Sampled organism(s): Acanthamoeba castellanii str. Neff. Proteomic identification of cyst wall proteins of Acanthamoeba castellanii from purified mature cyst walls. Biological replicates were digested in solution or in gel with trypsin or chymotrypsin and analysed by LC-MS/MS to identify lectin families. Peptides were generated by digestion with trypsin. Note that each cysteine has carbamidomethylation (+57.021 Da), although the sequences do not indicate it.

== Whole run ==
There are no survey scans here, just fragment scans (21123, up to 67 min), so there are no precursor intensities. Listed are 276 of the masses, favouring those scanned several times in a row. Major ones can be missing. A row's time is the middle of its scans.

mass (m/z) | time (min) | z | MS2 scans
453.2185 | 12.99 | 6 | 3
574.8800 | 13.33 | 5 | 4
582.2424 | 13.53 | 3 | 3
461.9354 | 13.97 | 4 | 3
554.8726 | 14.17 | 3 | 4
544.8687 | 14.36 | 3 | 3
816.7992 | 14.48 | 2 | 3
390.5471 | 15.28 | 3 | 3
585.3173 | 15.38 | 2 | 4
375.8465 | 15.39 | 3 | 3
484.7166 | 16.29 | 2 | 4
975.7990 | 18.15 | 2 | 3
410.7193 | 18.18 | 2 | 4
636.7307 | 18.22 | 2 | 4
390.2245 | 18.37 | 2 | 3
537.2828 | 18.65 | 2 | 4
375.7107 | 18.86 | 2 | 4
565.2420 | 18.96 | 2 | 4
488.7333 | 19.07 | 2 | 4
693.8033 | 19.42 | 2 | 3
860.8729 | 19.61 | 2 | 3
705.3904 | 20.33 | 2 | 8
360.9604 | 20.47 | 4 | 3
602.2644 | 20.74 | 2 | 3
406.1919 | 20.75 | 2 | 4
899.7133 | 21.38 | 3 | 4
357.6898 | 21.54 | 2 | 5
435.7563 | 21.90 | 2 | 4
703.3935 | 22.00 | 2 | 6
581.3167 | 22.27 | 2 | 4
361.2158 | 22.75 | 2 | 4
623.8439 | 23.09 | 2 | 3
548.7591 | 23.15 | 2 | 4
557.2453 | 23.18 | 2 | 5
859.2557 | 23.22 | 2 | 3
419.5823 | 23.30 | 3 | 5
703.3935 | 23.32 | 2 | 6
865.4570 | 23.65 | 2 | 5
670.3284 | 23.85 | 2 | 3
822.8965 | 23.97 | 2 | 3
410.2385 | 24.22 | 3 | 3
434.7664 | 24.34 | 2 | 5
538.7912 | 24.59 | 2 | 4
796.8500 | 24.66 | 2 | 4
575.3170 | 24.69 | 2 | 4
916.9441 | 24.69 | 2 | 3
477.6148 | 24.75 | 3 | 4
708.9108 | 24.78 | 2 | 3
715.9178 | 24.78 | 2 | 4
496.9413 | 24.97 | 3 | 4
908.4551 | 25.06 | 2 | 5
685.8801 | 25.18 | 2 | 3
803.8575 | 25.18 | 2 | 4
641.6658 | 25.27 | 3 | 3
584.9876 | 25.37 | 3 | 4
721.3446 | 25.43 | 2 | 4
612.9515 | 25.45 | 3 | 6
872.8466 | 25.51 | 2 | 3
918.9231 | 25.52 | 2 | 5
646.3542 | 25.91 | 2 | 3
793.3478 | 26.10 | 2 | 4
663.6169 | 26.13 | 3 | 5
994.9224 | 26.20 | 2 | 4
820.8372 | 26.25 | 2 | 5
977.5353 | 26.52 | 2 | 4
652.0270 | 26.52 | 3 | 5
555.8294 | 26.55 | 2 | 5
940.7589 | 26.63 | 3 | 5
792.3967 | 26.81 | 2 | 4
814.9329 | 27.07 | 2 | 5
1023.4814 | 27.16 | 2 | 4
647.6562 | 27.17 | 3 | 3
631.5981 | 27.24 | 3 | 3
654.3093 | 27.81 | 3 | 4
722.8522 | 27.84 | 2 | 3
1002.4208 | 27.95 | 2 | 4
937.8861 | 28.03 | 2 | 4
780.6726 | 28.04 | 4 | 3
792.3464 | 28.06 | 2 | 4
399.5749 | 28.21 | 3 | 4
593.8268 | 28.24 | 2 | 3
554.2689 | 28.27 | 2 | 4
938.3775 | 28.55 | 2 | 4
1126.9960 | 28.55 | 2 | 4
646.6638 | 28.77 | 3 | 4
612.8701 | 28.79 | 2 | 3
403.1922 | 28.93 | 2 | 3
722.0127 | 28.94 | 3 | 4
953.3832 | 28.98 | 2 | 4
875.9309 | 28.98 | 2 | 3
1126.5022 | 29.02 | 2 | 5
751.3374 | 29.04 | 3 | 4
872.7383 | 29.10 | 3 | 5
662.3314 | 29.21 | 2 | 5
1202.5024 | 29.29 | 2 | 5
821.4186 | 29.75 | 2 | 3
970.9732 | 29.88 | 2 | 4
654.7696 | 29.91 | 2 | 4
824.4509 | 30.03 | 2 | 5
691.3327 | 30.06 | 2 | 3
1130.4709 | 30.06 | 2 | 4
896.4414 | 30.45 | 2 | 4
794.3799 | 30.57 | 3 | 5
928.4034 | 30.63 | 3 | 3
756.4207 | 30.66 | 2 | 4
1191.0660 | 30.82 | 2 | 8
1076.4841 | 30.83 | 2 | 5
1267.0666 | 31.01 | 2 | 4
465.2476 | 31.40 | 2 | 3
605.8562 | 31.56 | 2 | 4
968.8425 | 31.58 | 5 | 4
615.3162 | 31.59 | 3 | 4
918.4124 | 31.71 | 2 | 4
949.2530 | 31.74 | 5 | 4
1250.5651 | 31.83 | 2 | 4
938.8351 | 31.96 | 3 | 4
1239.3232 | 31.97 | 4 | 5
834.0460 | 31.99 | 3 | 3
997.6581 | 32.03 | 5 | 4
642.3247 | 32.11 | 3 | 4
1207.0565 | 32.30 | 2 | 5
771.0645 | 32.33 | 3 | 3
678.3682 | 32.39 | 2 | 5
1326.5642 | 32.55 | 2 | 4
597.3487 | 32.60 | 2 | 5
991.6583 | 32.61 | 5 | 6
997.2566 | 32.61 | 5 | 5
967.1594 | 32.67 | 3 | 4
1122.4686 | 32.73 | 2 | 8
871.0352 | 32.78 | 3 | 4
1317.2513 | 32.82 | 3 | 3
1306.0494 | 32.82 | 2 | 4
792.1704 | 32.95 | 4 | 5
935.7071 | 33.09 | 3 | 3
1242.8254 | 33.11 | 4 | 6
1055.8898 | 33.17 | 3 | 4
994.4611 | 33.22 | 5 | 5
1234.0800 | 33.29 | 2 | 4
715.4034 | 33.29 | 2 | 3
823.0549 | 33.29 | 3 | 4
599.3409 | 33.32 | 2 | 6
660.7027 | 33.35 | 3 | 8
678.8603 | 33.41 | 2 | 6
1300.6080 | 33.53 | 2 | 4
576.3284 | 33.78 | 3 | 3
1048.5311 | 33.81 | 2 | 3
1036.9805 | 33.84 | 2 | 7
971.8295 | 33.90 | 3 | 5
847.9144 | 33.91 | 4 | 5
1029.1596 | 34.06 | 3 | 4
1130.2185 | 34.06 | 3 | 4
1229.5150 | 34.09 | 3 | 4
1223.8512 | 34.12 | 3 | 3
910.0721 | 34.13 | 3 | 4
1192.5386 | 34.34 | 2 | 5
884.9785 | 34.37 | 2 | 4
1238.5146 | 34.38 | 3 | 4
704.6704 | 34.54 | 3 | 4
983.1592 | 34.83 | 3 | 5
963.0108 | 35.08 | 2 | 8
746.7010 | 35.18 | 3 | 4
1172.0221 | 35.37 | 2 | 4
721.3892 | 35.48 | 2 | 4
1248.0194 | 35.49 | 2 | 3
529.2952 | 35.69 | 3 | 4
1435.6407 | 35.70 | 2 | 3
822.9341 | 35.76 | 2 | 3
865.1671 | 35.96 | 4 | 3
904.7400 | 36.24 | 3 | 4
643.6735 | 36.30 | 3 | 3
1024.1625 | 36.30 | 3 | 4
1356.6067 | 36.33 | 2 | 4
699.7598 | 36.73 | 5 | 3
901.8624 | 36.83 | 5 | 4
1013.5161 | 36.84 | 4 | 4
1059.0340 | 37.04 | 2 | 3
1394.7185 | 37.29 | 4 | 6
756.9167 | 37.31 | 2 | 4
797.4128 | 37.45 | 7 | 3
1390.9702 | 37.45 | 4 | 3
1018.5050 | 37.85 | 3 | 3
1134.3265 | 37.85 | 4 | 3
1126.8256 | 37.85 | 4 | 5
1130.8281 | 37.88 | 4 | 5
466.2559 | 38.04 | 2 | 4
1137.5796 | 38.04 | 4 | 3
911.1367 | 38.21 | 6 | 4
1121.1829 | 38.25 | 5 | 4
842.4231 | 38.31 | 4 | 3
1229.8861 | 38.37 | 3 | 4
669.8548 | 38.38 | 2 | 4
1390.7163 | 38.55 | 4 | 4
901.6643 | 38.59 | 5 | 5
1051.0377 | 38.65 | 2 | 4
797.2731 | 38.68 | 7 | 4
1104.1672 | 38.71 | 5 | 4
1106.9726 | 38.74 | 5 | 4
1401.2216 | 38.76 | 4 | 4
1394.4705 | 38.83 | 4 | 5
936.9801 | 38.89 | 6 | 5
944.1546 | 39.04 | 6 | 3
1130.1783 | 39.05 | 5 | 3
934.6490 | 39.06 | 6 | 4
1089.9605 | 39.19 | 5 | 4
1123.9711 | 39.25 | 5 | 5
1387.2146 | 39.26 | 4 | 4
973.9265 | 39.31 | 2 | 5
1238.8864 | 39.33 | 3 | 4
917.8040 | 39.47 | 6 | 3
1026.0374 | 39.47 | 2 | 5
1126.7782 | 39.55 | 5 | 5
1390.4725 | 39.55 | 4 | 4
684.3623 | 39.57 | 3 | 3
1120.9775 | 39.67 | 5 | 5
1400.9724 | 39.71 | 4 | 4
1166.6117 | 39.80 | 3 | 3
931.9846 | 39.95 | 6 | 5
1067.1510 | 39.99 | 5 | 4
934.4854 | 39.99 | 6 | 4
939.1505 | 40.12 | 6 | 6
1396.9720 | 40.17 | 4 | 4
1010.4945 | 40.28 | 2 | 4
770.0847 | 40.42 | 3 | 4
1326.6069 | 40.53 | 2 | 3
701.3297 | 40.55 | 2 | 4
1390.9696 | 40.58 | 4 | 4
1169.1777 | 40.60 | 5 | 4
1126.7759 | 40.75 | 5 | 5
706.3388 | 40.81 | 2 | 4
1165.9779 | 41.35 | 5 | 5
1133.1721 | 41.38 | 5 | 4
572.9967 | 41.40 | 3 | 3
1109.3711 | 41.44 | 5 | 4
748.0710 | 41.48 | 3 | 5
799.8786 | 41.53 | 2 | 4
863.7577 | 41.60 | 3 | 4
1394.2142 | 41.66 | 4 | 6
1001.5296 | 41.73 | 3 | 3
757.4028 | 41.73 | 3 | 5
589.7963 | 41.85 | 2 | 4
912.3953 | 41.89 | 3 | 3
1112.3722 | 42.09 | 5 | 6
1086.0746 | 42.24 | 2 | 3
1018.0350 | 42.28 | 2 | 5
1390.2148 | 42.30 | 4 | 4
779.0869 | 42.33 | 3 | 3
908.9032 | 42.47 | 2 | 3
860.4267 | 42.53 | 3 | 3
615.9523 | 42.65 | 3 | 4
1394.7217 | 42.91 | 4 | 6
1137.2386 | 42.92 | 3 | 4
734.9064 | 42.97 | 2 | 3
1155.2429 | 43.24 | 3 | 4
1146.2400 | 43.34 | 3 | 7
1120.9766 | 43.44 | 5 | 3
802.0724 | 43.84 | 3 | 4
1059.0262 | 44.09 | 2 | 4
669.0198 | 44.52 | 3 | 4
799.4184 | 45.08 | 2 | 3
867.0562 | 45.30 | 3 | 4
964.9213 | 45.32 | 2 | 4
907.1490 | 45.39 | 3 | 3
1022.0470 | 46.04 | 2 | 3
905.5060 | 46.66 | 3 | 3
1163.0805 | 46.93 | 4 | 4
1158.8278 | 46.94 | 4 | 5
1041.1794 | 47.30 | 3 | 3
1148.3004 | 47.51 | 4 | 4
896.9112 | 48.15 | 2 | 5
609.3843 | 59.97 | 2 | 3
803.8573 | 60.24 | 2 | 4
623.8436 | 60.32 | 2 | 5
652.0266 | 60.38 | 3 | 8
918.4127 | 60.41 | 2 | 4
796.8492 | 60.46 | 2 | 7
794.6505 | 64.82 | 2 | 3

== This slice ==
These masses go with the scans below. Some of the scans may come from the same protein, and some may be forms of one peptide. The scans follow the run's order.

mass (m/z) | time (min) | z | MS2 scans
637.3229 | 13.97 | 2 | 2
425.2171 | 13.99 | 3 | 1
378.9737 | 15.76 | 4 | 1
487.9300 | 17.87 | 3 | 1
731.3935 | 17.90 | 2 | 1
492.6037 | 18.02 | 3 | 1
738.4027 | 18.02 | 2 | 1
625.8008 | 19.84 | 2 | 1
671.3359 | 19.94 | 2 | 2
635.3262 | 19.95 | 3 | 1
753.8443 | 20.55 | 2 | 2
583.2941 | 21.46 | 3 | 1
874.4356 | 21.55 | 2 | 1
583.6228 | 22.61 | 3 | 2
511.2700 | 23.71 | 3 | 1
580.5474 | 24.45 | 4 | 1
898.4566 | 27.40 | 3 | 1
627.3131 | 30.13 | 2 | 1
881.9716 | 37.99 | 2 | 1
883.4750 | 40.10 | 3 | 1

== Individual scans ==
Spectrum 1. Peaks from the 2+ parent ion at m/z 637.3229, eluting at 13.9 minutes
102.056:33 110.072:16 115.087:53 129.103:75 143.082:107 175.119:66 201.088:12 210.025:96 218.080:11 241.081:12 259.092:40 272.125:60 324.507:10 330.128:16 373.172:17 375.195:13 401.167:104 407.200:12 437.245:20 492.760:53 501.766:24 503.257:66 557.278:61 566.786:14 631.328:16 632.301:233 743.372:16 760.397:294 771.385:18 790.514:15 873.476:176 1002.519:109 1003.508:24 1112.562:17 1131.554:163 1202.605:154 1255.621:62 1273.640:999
Putative IDs:
1) AAEELKEQAER (0.99)
Explained peaks:
| m/z | ion |
|---|---|
| 1273.640 | p |
| 760.397 | y6 |
| 632.301 | y5 |
| 873.476 | y7 |
| 1131.554 | y9 |
| 1202.605 | y10 |
| 1002.519 | y8 |
| 143.082 | b2 |
| 401.167 | b4 |
| 175.119 | y1 |
| 503.257 | y4 |
| 557.278 | y9-H2O++ |
| 272.125 | b3 |
| 492.760 | y8-H2O++ |
| 115.087 | a2 |
| 259.092 | internal EE |
| 102.056 | imm(E) |
| 501.766 | y8++ |
| 437.245 | y7++ |
| 771.385 | b7 |
| 373.172 | a4 |
| 330.128 | internal AEE |
| 743.372 | y6-NH3 |
| 375.195 | y3 |
| 241.081 | internal EE-H2O |
| 201.088 | internal AE |

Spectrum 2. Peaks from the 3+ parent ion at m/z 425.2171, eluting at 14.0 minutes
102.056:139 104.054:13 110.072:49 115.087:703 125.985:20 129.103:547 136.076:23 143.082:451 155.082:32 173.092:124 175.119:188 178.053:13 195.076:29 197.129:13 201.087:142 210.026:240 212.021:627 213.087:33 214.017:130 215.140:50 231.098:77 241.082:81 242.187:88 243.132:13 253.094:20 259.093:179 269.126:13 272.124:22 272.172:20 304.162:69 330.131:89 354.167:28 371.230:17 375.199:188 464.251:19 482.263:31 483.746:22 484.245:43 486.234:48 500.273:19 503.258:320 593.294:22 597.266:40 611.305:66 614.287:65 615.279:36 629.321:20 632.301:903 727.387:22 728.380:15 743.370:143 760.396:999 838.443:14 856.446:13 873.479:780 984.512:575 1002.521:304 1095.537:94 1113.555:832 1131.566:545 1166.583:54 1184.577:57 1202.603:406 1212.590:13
Same neutral mass as scan 1, in a different charge state and at about the same time. Shared peaks include that scan's y3, y4, y5, y6, y7, y8, y9 and y10.
Putative IDs:
1) AAEELKEQAER (0.99)
Explained peaks:
| m/z | ion |
|---|---|
| 760.396 | y6 |
| 632.301 | y5 |
| 1113.555 | y9-H2O |
| 873.479 | y7 |
| 115.087 | a2 |
| 984.512 | y8-H2O |
| 1131.566 | y9 |
| 143.082 | b2 |
| 1202.603 | y10 |
| 503.258 | y4 |
| 1002.521 | y8 |
| 375.199 | y3 |
| 175.119 | y1 |
| 259.093 | internal EE |
| 743.370 | y6-NH3 |
| 201.087 | internal AE |
| 102.056 | imm(E) |
| 173.092 | internal AE-CO |
| 330.131 | internal AEE |
| 242.187 | internal LK |
| 241.082 | internal EE-H2O |
| 231.098 | internal EE-CO |
| 304.162 | y2 |
| 614.287 | y5-H2O |
| 215.140 | internal EL-CO |
| 486.234 | y4-NH3 |
| 615.279 | y5-NH3 |
| 593.294 | y10-NH3++ |
| 272.124 | b3 |
| 500.273 | internal EELK |
| 371.230 | internal ELK |
| 243.132 | internal EL |
| 856.446 | y7-NH3 |

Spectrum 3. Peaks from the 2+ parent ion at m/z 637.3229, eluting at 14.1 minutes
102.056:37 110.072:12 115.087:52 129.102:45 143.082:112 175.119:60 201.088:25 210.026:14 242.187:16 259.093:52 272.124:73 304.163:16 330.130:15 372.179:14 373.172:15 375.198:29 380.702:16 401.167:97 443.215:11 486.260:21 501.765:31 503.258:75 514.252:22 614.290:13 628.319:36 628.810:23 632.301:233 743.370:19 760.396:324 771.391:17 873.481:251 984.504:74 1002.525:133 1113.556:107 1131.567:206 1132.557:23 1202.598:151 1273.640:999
The same precursor as scan 1 and at about the same time. Recurring here: scan 1's y4, y5, y6, y7, y8, y8++, y9 and y10.
Putative IDs:
1) AAEELKEQAER (0.99)
Explained peaks:
| m/z | ion |
|---|---|
| 1273.640 | p |
| 760.396 | y6 |
| 873.481 | y7 |
| 632.301 | y5 |
| 1131.567 | y9 |
| 1202.598 | y10 |
| 1002.525 | y8 |
| 143.082 | b2 |
| 1113.556 | y9-H2O |
| 401.167 | b4 |
| 503.258 | y4 |
| 984.504 | y8-H2O |
| 272.124 | b3 |
| 175.119 | y1 |
| 115.087 | a2 |
| 259.093 | internal EE |
| 102.056 | imm(E) |
| 628.319 | p-H2O++ |
| 501.765 | y8++ |
| 375.198 | y3 |
| 201.088 | internal AE |
| 628.810 | p-NH3++ |
| 514.252 | b5 |
| 486.260 | a5 |
| 743.370 | y6-NH3 |
| 771.391 | b7 |
| 242.187 | internal LK |
| 304.163 | y2 |
| 380.702 | y6++ |
| 330.130 | internal AEE |
| 373.172 | a4 |
| 372.179 | internal EEL |
| 614.290 | y5-H2O |
| 443.215 | internal AEEL |

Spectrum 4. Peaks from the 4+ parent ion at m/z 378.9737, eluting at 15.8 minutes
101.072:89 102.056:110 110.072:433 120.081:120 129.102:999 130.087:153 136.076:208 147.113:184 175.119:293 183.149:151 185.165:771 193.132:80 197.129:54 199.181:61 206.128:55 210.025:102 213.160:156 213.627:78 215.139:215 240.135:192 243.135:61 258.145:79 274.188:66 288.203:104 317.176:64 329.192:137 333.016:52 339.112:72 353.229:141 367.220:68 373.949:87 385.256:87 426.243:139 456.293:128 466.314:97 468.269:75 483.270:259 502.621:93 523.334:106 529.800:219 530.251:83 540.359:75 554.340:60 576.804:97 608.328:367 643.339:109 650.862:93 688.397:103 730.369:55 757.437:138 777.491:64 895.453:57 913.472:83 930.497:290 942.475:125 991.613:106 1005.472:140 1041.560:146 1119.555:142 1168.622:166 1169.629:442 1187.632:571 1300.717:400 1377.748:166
Putative IDs:
1) LVLEKNQGDKLQK (0.99)
Explained peaks:
| m/z | ion |
|---|---|
| 129.102 | y1-H2O |
| 185.165 | a2 |
| 1187.632 | y10 |
| 1169.629 | y10-H2O |
| 1300.717 | y11 |
| 930.497 | y8 |
| 529.800 | y9++ |
| 147.113 | y1 |
| 213.160 | b2 |
| 130.087 | y1-NH3 |
| 1041.560 | y9-NH3 |
| 102.056 | imm(E) |
| 688.397 | y6 |
| 650.862 | y11++ |
| 101.072 | imm(Q) |
| 913.472 | y8-NH3 |
| 258.145 | y2-NH3 |

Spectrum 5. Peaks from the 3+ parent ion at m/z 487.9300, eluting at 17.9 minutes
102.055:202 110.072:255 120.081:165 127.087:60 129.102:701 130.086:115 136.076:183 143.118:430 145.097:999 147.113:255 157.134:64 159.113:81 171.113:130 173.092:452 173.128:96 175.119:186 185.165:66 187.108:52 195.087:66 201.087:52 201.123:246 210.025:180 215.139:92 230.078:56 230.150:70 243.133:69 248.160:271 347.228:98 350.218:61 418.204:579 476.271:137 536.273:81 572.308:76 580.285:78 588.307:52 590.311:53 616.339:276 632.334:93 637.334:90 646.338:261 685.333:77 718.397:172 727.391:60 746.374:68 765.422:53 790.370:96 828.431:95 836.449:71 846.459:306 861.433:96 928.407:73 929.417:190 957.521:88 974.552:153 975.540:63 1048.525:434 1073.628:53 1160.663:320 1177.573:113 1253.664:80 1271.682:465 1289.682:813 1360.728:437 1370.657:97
Putative IDs:
1) TAESVKQEIEVTK (0.99)
Explained peaks:
| m/z | ion |
|---|---|
| 145.097 | a2 |
| 1289.682 | y11 |
| 129.102 | y1-H2O |
| 1271.682 | y11-H2O |
| 173.092 | b2 |
| 1360.728 | y12 |
| 1160.663 | y10 |
| 846.459 | y7 |
| 616.339 | b6 |
| 248.160 | y2 |
| 147.113 | y1 |
| 201.123 | internal VT |
| 102.055 | imm(E) |
| 718.397 | y6 |
| 974.552 | y8 |
| 476.271 | y4 |
| 130.086 | y1-NH3 |
| 347.228 | y3 |
| 173.128 | internal VT-CO |
| 215.139 | internal EI-CO |
| 957.521 | y8-NH3 |
| 159.113 | internal SV-CO |
| 572.308 | y10-NH3++ |
| 230.150 | y2-H2O |
| 243.133 | internal EI |
| 1073.628 | y9 |
| 201.087 | internal AE |
| 187.108 | internal SV |

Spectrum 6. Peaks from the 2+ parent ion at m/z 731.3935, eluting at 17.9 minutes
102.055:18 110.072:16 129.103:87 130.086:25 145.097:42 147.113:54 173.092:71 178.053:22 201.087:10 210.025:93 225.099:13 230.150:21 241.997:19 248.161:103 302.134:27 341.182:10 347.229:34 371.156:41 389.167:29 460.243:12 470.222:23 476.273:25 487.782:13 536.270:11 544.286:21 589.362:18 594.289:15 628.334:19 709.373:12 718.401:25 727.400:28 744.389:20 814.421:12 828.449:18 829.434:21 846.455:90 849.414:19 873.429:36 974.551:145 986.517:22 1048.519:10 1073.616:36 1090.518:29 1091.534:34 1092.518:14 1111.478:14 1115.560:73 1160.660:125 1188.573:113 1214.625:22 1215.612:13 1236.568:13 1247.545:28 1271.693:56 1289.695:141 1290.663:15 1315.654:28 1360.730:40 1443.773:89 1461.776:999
The same neutral mass as scan 5, in a different charge state and at about the same time. Shared peaks include that scan's y4, y6, y7, y8, y9, y10, y11 and y12.
Putative IDs:
1) TAESVKQEIEVTK (0.99)
Explained peaks:
| m/z | ion |
|---|---|
| 1461.776 | p |
| 974.551 | y8 |
| 1289.695 | y11 |
| 1160.660 | y10 |
| 248.161 | y2 |
| 846.455 | y7 |
| 129.103 | y1-H2O |
| 1115.560 | b10 |
| 173.092 | b2 |
| 1271.693 | y11-H2O |
| 147.113 | y1 |
| 145.097 | a2 |
| 371.156 | b4-H2O |
| 1360.730 | y12 |
| 1073.616 | y9 |
| 873.429 | b8 |
| 347.229 | y3 |
| 389.167 | b4 |
| 302.134 | b3 |
| 476.273 | y4 |
| 718.401 | y6 |
| 130.086 | y1-NH3 |
| 470.222 | b5-H2O |
| 986.517 | b9 |
| 1214.625 | b11 |
| 230.150 | y2-H2O |
| 829.434 | y7-NH3 |
| 744.389 | b7 |
| 102.055 | imm(E) |
| 589.362 | y5 |
| 828.449 | y7-H2O |
| 487.782 | y8++ |
| 201.087 | internal AE |

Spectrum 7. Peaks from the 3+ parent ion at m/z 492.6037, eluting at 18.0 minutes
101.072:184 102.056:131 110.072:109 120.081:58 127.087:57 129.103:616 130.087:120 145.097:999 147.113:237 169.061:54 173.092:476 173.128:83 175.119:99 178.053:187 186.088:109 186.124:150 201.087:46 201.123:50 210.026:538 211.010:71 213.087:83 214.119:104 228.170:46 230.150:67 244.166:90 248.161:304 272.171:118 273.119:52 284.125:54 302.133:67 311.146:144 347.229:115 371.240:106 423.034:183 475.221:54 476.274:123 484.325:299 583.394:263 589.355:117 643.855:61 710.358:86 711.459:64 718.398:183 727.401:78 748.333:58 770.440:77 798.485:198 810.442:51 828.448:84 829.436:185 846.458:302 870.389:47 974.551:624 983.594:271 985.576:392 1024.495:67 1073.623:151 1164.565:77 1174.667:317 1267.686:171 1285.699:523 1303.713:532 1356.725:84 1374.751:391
Putative IDs: not identified

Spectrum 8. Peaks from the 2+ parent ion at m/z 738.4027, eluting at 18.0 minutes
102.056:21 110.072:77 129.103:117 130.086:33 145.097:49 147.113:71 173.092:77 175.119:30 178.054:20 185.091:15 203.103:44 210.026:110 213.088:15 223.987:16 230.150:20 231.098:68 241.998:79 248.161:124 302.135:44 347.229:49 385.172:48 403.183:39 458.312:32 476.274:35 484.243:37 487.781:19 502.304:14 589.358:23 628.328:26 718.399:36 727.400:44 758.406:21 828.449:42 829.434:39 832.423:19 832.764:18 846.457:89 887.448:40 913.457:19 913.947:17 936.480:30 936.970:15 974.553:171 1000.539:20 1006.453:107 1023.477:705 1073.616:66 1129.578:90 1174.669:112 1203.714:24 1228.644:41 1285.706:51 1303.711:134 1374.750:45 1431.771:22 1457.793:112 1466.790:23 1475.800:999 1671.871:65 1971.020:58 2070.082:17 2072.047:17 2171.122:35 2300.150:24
Putative IDs: none found

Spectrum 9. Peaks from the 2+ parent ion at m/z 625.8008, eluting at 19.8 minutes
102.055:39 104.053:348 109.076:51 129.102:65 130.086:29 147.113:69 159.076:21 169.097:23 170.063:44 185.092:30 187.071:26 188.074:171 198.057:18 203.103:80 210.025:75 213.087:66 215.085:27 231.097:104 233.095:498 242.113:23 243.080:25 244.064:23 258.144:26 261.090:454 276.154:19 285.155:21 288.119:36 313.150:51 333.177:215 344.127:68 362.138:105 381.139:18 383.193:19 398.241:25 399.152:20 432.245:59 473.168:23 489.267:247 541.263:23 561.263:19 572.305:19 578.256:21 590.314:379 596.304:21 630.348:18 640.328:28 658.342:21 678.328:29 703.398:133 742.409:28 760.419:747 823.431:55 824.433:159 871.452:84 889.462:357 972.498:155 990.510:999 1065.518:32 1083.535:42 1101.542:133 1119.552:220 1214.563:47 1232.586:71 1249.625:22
Putative IDs:
1) METEGLTGVGEK (0.99)
Explained peaks:
| m/z | ion |
|---|---|
| 990.510 | y10 |
| 760.419 | y8 |
| 233.095 | a2 |
| 261.090 | b2 |
| 590.314 | y6 |
| 889.462 | y9 |
| 104.053 | imm(M) |
| 489.267 | y5 |
| 1119.552 | y11 |
| 333.177 | y3 |
| 972.498 | y10-H2O |
| 703.398 | y7 |
| 1101.542 | y11-H2O |
| 362.138 | b3 |
| 231.097 | internal ET |
| 871.452 | y9-H2O |
| 203.103 | internal ET-CO |
| 147.113 | y1 |
| 344.127 | b3-H2O |
| 213.087 | internal ET-H2O |
| 129.102 | y1-H2O |
| 432.245 | y4 |
| 102.055 | imm(E) |
| 288.119 | internal TEG |
| 130.086 | y1-NH3 |
| 742.409 | y8-H2O |
| 258.144 | y2-H2O |
| 187.071 | internal EG |
| 243.080 | b2-H2O |
| 473.168 | b4-H2O |
| 159.076 | internal TG |
| 276.154 | y2 |
| 572.305 | y6-H2O |

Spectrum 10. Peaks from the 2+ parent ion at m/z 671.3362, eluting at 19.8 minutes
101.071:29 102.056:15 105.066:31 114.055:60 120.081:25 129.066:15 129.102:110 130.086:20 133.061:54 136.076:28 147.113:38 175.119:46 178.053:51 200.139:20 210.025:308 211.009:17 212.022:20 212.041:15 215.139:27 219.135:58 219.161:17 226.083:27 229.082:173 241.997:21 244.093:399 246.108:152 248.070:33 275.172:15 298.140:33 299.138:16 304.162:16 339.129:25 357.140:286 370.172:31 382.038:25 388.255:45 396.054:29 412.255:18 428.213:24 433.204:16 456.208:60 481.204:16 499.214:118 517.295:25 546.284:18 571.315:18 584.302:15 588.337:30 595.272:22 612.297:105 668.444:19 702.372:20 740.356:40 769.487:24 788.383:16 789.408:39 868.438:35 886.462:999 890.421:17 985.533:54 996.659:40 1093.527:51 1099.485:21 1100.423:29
Putative IDs:
1) [Acetyl]-ADQVPSNAEIQK (0.99)
Explained peaks:
| m/z | ion |
|---|---|
| 886.462 | y8 |
| 244.093 | internal DQ |
| 357.140 | b3 |
| 229.082 | b2 |
| 499.214 | internal PSNAE |
| 129.102 | y1-H2O |
| 612.297 | internal PSNAEI |
| 114.055 | b1 |
| 456.208 | b4 |
| 985.533 | y9 |
| 388.255 | y3 |
| 789.408 | y7 |
| 147.113 | y1 |
| 370.172 | internal PSNA |
| 588.337 | y5 |
| 101.071 | imm(Q) |
| 517.295 | y4 |
| 339.129 | b3-H2O |
| 428.213 | a4 |
| 130.086 | y1-NH3 |
| 702.372 | y6 |
| 571.315 | y5-NH3 |
| 299.138 | internal PSN |
| 102.056 | imm(E) |
| 275.172 | y2 |

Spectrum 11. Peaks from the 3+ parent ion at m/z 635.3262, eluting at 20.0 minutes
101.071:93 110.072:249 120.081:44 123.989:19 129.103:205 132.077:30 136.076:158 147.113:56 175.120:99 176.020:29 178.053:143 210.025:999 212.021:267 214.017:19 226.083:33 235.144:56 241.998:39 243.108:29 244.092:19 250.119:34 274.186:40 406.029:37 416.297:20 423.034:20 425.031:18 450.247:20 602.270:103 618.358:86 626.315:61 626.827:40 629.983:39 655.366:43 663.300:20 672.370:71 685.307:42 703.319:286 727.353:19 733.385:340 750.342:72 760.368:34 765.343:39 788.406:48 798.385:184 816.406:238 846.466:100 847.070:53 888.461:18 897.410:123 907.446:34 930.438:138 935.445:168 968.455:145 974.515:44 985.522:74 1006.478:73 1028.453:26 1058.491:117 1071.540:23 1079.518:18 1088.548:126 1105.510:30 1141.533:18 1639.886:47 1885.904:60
Putative IDs:
1) RMQADTINQIDSDRIK (0.99)
Explained peaks:
| m/z | ion |
|---|---|
| 733.385 | y6 |
| 703.319 | b6 |
| 816.406 | b7 |
| 129.103 | y1-H2O |
| 798.385 | b7-H2O |
| 930.438 | b8 |
| 1088.548 | y9 |
| 1058.491 | b9 |
| 602.270 | b5 |
| 846.466 | y7 |
| 101.071 | imm(Q) |
| 618.358 | y5 |
| 147.113 | y1 |
| 788.406 | a7 |
| 974.515 | y8 |
| 685.307 | b6-H2O |
| 1071.540 | y9-NH3 |
| 416.297 | y3 |

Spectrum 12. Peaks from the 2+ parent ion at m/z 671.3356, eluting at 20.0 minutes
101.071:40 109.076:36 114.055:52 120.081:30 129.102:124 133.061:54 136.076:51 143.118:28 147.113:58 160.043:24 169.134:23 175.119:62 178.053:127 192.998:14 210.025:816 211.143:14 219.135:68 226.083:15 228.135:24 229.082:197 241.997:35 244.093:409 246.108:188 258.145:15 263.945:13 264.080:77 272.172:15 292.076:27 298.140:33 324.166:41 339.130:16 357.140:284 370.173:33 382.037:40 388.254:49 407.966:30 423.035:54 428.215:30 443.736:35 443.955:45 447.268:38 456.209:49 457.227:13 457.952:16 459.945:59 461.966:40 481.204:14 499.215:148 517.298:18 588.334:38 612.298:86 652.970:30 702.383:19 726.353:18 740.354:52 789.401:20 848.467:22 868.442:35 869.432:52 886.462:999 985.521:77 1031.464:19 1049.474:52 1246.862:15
The same precursor as scan 10 and at about the same time. Shared peaks include that scan's b4, y1, y3, y4, y5, y6, y8 and y9.
Putative IDs:
1) [Acetyl]-ADQVPSNAEIQK (0.99)
Explained peaks:
| m/z | ion |
|---|---|
| 886.462 | y8 |
| 357.140 | b3 |
| 229.082 | b2 |
| 499.215 | internal PSNAE |
| 129.102 | y1-H2O |
| 612.298 | internal PSNAEI |
| 985.521 | y9 |
| 147.113 | y1 |
| 114.055 | b1 |
| 869.432 | y8-NH3 |
| 388.254 | y3 |
| 456.209 | b4 |
| 101.071 | imm(Q) |
| 588.334 | y5 |
| 443.736 | y8++ |
| 370.173 | internal PSNA |
| 428.215 | a4 |
| 702.383 | y6 |
| 517.298 | y4 |
| 339.130 | b3-H2O |
| 258.145 | y2-NH3 |

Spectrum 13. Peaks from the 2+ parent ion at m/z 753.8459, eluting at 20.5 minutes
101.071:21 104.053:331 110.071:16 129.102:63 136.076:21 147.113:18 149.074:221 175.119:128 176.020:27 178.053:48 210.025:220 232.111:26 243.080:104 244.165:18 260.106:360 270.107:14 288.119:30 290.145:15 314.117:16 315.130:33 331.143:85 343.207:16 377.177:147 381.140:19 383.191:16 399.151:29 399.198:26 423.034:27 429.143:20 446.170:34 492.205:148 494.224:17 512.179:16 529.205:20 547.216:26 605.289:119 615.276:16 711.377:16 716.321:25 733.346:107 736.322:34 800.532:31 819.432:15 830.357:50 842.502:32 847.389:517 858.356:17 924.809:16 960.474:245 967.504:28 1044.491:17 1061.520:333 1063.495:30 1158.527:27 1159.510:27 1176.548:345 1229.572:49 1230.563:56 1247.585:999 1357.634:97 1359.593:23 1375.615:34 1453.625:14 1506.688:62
Putative IDs:
1) MQADTINQIDSDR (0.99)
Explained peaks:
| m/z | ion |
|---|---|
| 1247.585 | y11 |
| 847.389 | y7 |
| 260.106 | b2 |
| 1176.548 | y10 |
| 1061.520 | y9 |
| 104.053 | imm(M) |
| 960.474 | y8 |
| 492.205 | y4 |
| 377.177 | y3 |
| 175.119 | y1 |
| 605.289 | y5 |
| 733.346 | y6 |
| 243.080 | b2-NH3 |
| 1357.634 | y12-H2O |
| 331.143 | b3 |
| 1506.688 | p |
| 1230.563 | y11-NH3 |
| 830.357 | y7-NH3 |
| 1229.572 | y11-H2O |
| 446.170 | b4 |
| 315.130 | internal QAD |
| 288.119 | internal ADT |
| 1158.527 | y10-H2O |
| 1159.510 | y10-NH3 |
| 547.216 | b5 |
| 232.111 | a2 |
| 716.321 | y6-NH3 |
| 101.071 | imm(Q) |
| 429.143 | b4-NH3 |
| 529.205 | b5-H2O |
| 1044.491 | y9-NH3 |
| 314.117 | b3-NH3 |
| 290.145 | y2 |
| 270.107 | internal ADT-H2O |

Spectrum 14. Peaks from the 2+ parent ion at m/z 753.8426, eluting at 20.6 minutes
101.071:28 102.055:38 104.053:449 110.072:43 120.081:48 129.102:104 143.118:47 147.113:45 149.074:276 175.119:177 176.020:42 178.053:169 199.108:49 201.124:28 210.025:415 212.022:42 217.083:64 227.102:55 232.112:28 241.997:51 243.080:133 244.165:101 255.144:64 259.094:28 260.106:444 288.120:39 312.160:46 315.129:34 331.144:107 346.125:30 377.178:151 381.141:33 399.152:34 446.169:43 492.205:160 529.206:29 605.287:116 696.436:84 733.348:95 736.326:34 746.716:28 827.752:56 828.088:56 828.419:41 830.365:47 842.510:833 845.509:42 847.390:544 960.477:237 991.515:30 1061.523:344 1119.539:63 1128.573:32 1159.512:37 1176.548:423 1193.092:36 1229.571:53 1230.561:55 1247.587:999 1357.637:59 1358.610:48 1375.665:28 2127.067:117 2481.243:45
The same precursor as scan 13 and at about the same time. Recurring here: that scan's y4, y5, y6, y7, y8, y9, y10 and y11.
Putative IDs:
1) MQADTINQIDSDR (0.90)
Explained peaks:
| m/z | ion |
|---|---|
| 1247.587 | y11 |
| 847.390 | y7 |
| 104.053 | imm(M) |
| 260.106 | b2 |
| 1176.548 | y10 |
| 1061.523 | y9 |
| 960.477 | y8 |
| 175.119 | y1 |
| 492.205 | y4 |
| 377.178 | y3 |
| 243.080 | b2-NH3 |
| 605.287 | y5 |
| 331.144 | b3 |
| 733.348 | y6 |
| 217.083 | internal DT |
| 1357.637 | y12-H2O |
| 1230.561 | y11-NH3 |
| 1229.571 | y11-H2O |
| 1358.610 | y12-NH3 |
| 830.365 | y7-NH3 |
| 446.169 | b4 |
| 288.120 | internal ADT |
| 1159.512 | y10-NH3 |
| 315.129 | internal QAD |
| 529.206 | b5-H2O |
| 232.112 | a2 |
| 101.071 | imm(Q) |

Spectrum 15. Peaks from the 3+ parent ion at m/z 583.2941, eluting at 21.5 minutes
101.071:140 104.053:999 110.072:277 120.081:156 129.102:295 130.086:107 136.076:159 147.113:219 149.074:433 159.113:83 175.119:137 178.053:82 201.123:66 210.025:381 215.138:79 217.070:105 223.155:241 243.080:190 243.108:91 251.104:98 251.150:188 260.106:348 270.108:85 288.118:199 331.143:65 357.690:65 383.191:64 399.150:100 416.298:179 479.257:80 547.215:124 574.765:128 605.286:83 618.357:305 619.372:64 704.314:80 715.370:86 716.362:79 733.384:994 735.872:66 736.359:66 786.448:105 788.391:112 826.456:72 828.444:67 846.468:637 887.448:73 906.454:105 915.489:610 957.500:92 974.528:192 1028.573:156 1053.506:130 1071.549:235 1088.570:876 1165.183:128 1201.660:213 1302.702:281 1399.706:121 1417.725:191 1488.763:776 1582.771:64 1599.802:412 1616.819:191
Relative to scan 11, this peptide measures about 156.10 Da lighter. Shared peaks include that scan's y1, y3, y5, y6, y7, y8 and y9. Moved by the same mass: scan 11's b6 to 547.215 (b5 here).
Putative IDs:
1) MQADTINQIDSDRIK (0.99)
Explained peaks:
| m/z | ion |
|---|---|
| 104.053 | imm(M) |
| 733.384 | y6 |
| 1088.570 | y9 |
| 1488.763 | y13 |
| 846.468 | y7 |
| 1599.802 | y14-NH3 |
| 260.106 | b2 |
| 618.357 | y5 |
| 129.102 | y1-H2O |
| 1302.702 | y11 |
| 1071.549 | y9-NH3 |
| 147.113 | y1 |
| 1201.660 | y10 |
| 288.118 | internal ADT |
| 974.528 | y8 |
| 1417.725 | y12 |
| 1616.819 | y14 |
| 243.080 | b2-NH3 |
| 416.298 | y3 |
| 101.071 | imm(Q) |
| 547.215 | b5 |
| 1399.706 | y12-H2O |
| 130.086 | y1-NH3 |
| 957.500 | y8-NH3 |
| 243.108 | internal NQ |
| 715.370 | y6-H2O |
| 270.108 | internal ADT-H2O |
| 479.257 | y8-NH3++ |
| 215.138 | internal TI |
| 716.362 | y6-NH3 |
| 331.143 | b3 |

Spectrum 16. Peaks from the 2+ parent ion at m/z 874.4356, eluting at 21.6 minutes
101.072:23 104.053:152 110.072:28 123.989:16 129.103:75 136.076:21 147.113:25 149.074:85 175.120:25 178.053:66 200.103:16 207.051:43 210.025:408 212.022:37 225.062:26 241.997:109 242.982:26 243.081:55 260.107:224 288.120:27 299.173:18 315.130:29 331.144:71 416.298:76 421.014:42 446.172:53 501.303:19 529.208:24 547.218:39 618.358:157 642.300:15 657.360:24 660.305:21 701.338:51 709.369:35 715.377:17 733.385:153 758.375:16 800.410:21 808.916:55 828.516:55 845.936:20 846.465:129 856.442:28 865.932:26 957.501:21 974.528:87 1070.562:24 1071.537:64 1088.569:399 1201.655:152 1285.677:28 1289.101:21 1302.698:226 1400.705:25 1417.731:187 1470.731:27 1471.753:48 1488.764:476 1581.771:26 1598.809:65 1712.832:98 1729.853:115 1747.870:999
The same neutral mass as scan 15, at another charge and at about the same time. Recurring here: scan 15's y6, y7, y8, y9, y10, y11, y12 and y13.
Putative IDs:
1) MQADTINQIDSDRIK (0.99)
Explained peaks:
| m/z | ion |
|---|---|
| 1747.870 | p |
| 1488.764 | y13 |
| 1088.569 | y9 |
| 1302.698 | y11 |
| 260.107 | b2 |
| 1417.731 | y12 |
| 618.358 | y5 |
| 733.385 | y6 |
| 104.053 | imm(M) |
| 1201.655 | y10 |
| 846.465 | y7 |
| 974.528 | y8 |
| 416.298 | y3 |
| 129.103 | y1-H2O |
| 331.144 | b3 |
| 1598.809 | y14-H2O |
| 1071.537 | y9-NH3 |
| 808.916 | y14++ |
| 243.081 | b2-NH3 |
| 446.172 | b4 |
| 1471.753 | y13-NH3 |
| 547.218 | b5 |
| 709.369 | y12++ |
| 315.130 | internal QAD |
| 1285.677 | y11-NH3 |
| 288.120 | internal ADT |
| 1400.705 | y12-NH3 |
| 147.113 | y1 |
| 1070.562 | y9-H2O |
| 529.208 | b5-H2O |
| 101.072 | imm(Q) |
| 660.305 | b6 |
| 957.501 | y8-NH3 |
| 800.410 | y14-NH3++ |
| 715.377 | y6-H2O |
| 200.103 | internal QA |

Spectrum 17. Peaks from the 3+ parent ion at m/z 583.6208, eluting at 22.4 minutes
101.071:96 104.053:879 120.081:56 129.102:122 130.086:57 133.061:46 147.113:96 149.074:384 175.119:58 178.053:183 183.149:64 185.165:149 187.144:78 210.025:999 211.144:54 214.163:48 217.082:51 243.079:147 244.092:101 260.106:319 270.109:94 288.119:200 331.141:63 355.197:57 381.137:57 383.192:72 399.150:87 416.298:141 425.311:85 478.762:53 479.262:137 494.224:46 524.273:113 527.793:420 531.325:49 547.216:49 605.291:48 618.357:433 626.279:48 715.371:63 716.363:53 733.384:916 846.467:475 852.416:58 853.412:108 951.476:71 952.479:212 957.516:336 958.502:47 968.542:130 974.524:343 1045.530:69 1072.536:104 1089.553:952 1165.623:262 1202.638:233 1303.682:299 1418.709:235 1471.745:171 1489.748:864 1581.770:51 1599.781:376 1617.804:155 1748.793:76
Against scan 15, the neutral mass is about 0.98 Da heavier. Recurring here: scan 15's b3, b5, y1, y3, y5, y6, y7 and y8. Shifted by that mass: that scan's y9 to 1089.553, y10 to 1202.638, y11 to 1303.682, y12 to 1418.709, y13 to 1489.748.
Putative IDs:
1) MQADTIN[Deamidated]QIDSDRIK (0.98)
Explained peaks:
| m/z | ion |
|---|---|
| 1089.553 | y9 |
| 733.384 | y6 |
| 104.053 | imm(M) |
| 1489.748 | y13 |
| 846.467 | y7 |
| 618.357 | y5 |
| 974.524 | y8 |
| 260.106 | b2 |
| 1303.682 | y11 |
| 1418.709 | y12 |
| 1202.638 | y10 |
| 288.119 | internal ADT |
| 1471.745 | y13-H2O |
| 1617.804 | y14 |
| 243.079 | b2-NH3 |
| 416.298 | y3 |
| 129.102 | y1-H2O |
| 244.092 | internal N[Deamidated]Q |
| 101.071 | imm(Q) |
| 147.113 | y1 |
| 270.109 | internal ADT-H2O |
| 331.141 | b3 |
| 715.371 | y6-H2O |
| 130.086 | y1-NH3 |
| 478.762 | y8-H2O++ |
| 716.363 | y6-NH3 |
| 217.082 | internal DT |
| 531.325 | y4 |
| 547.216 | b5 |

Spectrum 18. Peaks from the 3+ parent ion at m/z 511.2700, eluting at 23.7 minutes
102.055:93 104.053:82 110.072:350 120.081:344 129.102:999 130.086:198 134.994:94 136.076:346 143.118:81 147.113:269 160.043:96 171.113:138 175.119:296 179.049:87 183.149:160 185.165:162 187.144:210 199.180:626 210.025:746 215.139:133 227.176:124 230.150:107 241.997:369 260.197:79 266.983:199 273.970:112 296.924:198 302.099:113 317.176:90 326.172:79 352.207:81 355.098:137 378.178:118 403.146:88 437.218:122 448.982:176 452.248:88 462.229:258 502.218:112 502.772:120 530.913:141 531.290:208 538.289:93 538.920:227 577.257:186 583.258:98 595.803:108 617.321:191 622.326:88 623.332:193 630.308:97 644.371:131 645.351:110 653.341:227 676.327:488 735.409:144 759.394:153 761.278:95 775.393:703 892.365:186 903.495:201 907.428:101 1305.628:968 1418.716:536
Putative IDs:
1) LLDDATKVVDSAER (0.99)
Explained peaks:
| m/z | ion |
|---|---|
| 1305.628 | y12 |
| 775.393 | y7 |
| 199.180 | a2 |
| 1418.716 | y13 |
| 676.327 | y6 |
| 175.119 | y1 |
| 462.229 | y4 |
| 903.495 | y8 |
| 577.257 | y5 |
| 227.176 | b2 |
| 502.772 | y9++ |
| 302.099 | internal DDA |
| 595.803 | y11++ |
| 102.055 | imm(E) |
| 538.289 | y10++ |
| 452.248 | y8++ |
| 403.146 | internal DDAT |

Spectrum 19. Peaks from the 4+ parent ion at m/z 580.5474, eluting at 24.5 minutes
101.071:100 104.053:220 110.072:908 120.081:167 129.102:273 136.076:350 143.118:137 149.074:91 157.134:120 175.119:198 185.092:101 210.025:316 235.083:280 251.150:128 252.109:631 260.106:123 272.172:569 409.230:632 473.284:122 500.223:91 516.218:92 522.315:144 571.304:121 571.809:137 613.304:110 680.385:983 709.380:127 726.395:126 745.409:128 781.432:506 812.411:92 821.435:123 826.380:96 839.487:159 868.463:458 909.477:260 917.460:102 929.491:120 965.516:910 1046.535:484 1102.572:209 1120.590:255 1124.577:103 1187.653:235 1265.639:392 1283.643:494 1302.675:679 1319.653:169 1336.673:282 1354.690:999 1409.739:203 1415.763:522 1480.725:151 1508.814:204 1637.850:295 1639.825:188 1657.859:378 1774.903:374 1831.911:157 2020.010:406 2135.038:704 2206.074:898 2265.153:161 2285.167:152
Putative IDs:
1) MQADTINQIDSDRIKDLANR picked at isotope +2 (0.90)
Explained peaks:
| m/z | ion |
|---|---|
| 1302.675 | y11 |
| 1415.763 | y12 |
| 1657.859 | y14 |
| 1187.653 | y10 |
| 104.053 | imm(M) |
| 175.119 | y1 |
| 260.106 | b2 |
| 473.284 | y4 |
| 101.071 | imm(Q) |

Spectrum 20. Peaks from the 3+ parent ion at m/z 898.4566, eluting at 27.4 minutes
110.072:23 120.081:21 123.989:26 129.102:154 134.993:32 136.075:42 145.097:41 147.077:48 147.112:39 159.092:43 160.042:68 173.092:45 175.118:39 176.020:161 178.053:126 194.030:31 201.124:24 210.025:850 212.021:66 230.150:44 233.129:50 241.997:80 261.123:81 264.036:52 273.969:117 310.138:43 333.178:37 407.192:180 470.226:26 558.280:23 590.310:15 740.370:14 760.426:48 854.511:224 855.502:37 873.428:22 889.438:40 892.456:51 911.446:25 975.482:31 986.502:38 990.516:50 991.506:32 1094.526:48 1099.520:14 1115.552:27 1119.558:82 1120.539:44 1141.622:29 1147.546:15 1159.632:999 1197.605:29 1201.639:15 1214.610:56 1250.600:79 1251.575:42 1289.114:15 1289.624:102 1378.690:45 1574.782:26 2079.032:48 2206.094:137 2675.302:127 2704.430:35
Relative to scan 6, the neutral mass is about 1231.58 Da heavier. The peaks in common include scan 6's b2, b8, b9, b10, b11 and y1. Shifted by that mass: scan 6's y8 to 2206.094 (y20 here).
Putative IDs:
1) TAESVKQEIEVTKMETEGLTGVGEK (0.99)
Explained peaks:
| m/z | ion |
|---|---|
| 129.102 | y1-H2O |
| 2206.094 | y20 |
| 1119.558 | y11 |
| 1250.600 | y12 |
| 1214.610 | b11 |
| 892.456 | p-H2O+++ |
| 990.516 | y10 |
| 1094.526 | b20-NH3++ |
| 760.426 | y8 |
| 1378.690 | y13 |
| 173.092 | b2 |
| 145.097 | a2 |
| 147.112 | y1 |
| 986.502 | b9 |
| 333.178 | y3 |
| 975.482 | y18++ |
| 1197.605 | b11-NH3 |
| 1115.552 | b10 |
| 470.226 | b5-H2O |
| 1574.782 | b14 |
| 558.280 | b10++ |
| 873.428 | b8 |
| 590.310 | y6 |
| 740.370 | y14++ |

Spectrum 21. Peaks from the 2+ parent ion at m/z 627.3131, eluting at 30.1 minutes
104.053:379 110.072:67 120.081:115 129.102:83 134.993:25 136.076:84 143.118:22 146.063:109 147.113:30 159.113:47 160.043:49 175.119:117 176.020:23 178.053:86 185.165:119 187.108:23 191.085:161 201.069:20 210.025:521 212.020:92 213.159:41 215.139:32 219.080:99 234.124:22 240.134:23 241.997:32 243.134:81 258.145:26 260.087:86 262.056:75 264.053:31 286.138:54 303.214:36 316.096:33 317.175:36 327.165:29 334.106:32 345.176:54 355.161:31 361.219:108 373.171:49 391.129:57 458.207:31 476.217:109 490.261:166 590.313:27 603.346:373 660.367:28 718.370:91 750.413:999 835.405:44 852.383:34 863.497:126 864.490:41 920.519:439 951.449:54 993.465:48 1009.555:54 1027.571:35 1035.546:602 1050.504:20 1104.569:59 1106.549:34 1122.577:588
Putative IDs:
1) MSDGLFLESVR (0.99)
Explained peaks:
| m/z | ion |
|---|---|
| 750.413 | y6 |
| 1035.546 | y9 |
| 1122.577 | y10 |
| 920.519 | y8 |
| 104.053 | imm(M) |
| 603.346 | y5 |
| 490.261 | y4 |
| 191.085 | a2 |
| 863.497 | y7 |
| 175.119 | y1 |
| 120.081 | imm(F) |
| 361.219 | y3 |
| 219.080 | b2 |
| 260.087 | internal SDG |
| 243.134 | internal LE |
| 1104.569 | y10-H2O |
| 391.129 | b4 |
| 286.138 | internal DGL |
| 373.171 | internal SDGL |
| 159.113 | internal SV-CO |
| 316.096 | b3-H2O |
| 334.106 | b3 |
| 215.139 | internal LE-CO |
| 187.108 | internal SV |
| 201.069 | b2-H2O |

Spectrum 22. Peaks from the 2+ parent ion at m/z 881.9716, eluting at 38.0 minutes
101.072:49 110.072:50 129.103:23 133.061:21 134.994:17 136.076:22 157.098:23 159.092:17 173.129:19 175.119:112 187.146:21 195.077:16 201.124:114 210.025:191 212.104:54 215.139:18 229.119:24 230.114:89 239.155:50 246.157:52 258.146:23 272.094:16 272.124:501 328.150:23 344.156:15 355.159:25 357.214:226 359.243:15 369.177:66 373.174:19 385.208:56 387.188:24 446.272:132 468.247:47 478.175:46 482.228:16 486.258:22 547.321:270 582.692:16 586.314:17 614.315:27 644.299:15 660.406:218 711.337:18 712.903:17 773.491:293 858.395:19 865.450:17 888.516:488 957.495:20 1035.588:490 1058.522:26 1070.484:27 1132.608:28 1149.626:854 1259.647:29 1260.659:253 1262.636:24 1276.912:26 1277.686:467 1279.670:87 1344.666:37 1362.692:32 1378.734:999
Putative IDs:
1) VGDITQNFDLLTSLAR (0.99)
Explained peaks:
| m/z | ion |
|---|---|
| 1378.734 | y12 |
| 1149.626 | y10 |
| 272.124 | b3 |
| 1035.588 | y9 |
| 888.516 | y8 |
| 1277.686 | y11 |
| 773.491 | y7 |
| 547.321 | y5 |
| 1260.659 | y11-NH3 |
| 357.214 | a4 |
| 660.406 | y6 |
| 446.272 | y4 |
| 201.124 | internal SL |
| 175.119 | y1 |
| 230.114 | internal TQ |
| 385.208 | b4 |
| 212.104 | internal TQ-H2O |
| 246.157 | y2 |
| 101.072 | imm(Q) |
| 468.247 | b5-H2O |
| 1132.608 | y10-NH3 |
| 614.315 | b6 |
| 229.119 | internal DI |
| 387.188 | internal GDIT |
| 129.103 | a2 |
| 157.098 | b2 |
| 486.258 | b5 |
| 187.146 | internal IT-CO |
| 858.395 | b8-NH3 |
| 173.129 | internal SL-CO |
| 711.337 | b7-NH3 |
| 215.139 | internal IT |
| 344.156 | internal TQN |
| 359.243 | y3 |

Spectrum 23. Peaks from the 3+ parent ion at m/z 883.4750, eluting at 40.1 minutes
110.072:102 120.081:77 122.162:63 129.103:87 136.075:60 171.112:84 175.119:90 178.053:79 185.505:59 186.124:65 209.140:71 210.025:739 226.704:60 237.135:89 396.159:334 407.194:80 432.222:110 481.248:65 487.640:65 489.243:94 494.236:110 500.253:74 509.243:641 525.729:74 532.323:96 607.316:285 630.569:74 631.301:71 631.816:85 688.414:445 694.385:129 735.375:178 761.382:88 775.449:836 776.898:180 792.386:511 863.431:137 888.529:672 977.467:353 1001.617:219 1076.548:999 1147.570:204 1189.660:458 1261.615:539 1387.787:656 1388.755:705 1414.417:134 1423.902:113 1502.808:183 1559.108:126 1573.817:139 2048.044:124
Putative IDs:
1) HVAADIQGANVANPTGMLLSGVMLLR (0.99)
Explained peaks:
| m/z | ion |
|---|---|
| 1076.548 | b11 |
| 775.449 | y7 |
| 888.529 | y8 |
| 1387.787 | y13 |
| 1261.615 | b13 |
| 792.386 | b8 |
| 1189.660 | y11 |
| 688.414 | y6 |
| 977.467 | b10 |
| 607.316 | b6 |
| 1001.617 | y9 |
| 1147.570 | b12 |
| 735.375 | b7 |
| 863.431 | b9 |
| 694.385 | y13++ |
| 494.236 | b5 |
| 432.222 | b9++ |
| 110.072 | imm(H) |
| 532.323 | y4 |
| 489.243 | b10++ |
| 175.119 | y1 |
| 237.135 | b2 |
| 171.112 | internal VA |
| 500.253 | internal PTGML |
| 209.140 | a2 |

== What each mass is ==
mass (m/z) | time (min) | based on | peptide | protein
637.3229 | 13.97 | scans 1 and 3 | AAEELKEQAER | HAM1-like N-terminal domain-containing protein (L8H497)
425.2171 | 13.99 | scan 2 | AAEELKEQAER | HAM1-like N-terminal domain-containing protein (L8H497)
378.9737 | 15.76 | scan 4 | LVLEKNQGDKLQK | HAM1-like N-terminal domain-containing protein (L8H497)
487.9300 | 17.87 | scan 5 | TAESVKQEIEVTK | HAM1-like N-terminal domain-containing protein (L8H497)
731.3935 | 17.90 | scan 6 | TAESVKQEIEVTK | HAM1-like N-terminal domain-containing protein (L8H497)
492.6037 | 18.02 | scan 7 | not assigned | -
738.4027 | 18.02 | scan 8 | not assigned | -
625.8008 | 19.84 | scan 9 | METEGLTGVGEK | HAM1-like N-terminal domain-containing protein (L8H497)
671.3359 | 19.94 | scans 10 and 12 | [Acetyl]-ADQVPSNAEIQK | HAM1-like N-terminal domain-containing protein (L8H497)
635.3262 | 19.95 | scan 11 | RMQADTINQIDSDRIK | HAM1-like N-terminal domain-containing protein (L8H497)
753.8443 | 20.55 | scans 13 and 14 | MQADTINQIDSDR | HAM1-like N-terminal domain-containing protein (L8H497)
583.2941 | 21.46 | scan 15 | MQADTINQIDSDRIK | HAM1-like N-terminal domain-containing protein (L8H497)
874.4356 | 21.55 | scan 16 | MQADTINQIDSDRIK | HAM1-like N-terminal domain-containing protein (L8H497)
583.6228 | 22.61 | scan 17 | MQADTIN[Deamidated]QIDSDRIK | HAM1-like N-terminal domain-containing protein (L8H497)
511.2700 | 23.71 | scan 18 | LLDDATKVVDSAER | HAM1-like N-terminal domain-containing protein (L8H497)
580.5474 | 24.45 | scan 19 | MQADTINQIDSDRIKDLANR picked at isotope +2 | HAM1-like N-terminal domain-containing protein (L8H497)
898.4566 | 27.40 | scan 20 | TAESVKQEIEVTKMETEGLTGVGEK | HAM1-like N-terminal domain-containing protein (L8H497)
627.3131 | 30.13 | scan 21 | MSDGLFLESVR | Isocitrate dehydrogenase subunit 1, mitochondrial, putative (L8HG04)
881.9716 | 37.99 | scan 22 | VGDITQNFDLLTSLAR | Isocitrate dehydrogenase subunit 1, mitochondrial, putative (L8HG04)
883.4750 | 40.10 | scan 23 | HVAADIQGANVANPTGMLLSGVMLLR | Isocitrate dehydrogenase subunit 1, mitochondrial, putative (L8HG04)

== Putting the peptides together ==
- Scans 1, 2, 3, 4, 5, 6, 9, 10, 11, 12, 13, 14, 15, 16, 17, 18, 19 and 20: 11 peptides of HAM1-like N-terminal domain-containing protein (ACA1_113500, L8H497). These scans cover residues 2-65, 73-83 and 86-106 of its 685 residues.
- Scans 21, 22 and 23: 3 peptides of Isocitrate dehydrogenase subunit 1, mitochondrial, putative (ACA1_376500, L8HG04). These scans cover residues 76-91, 209-219 and 295-320 of its 366 residues.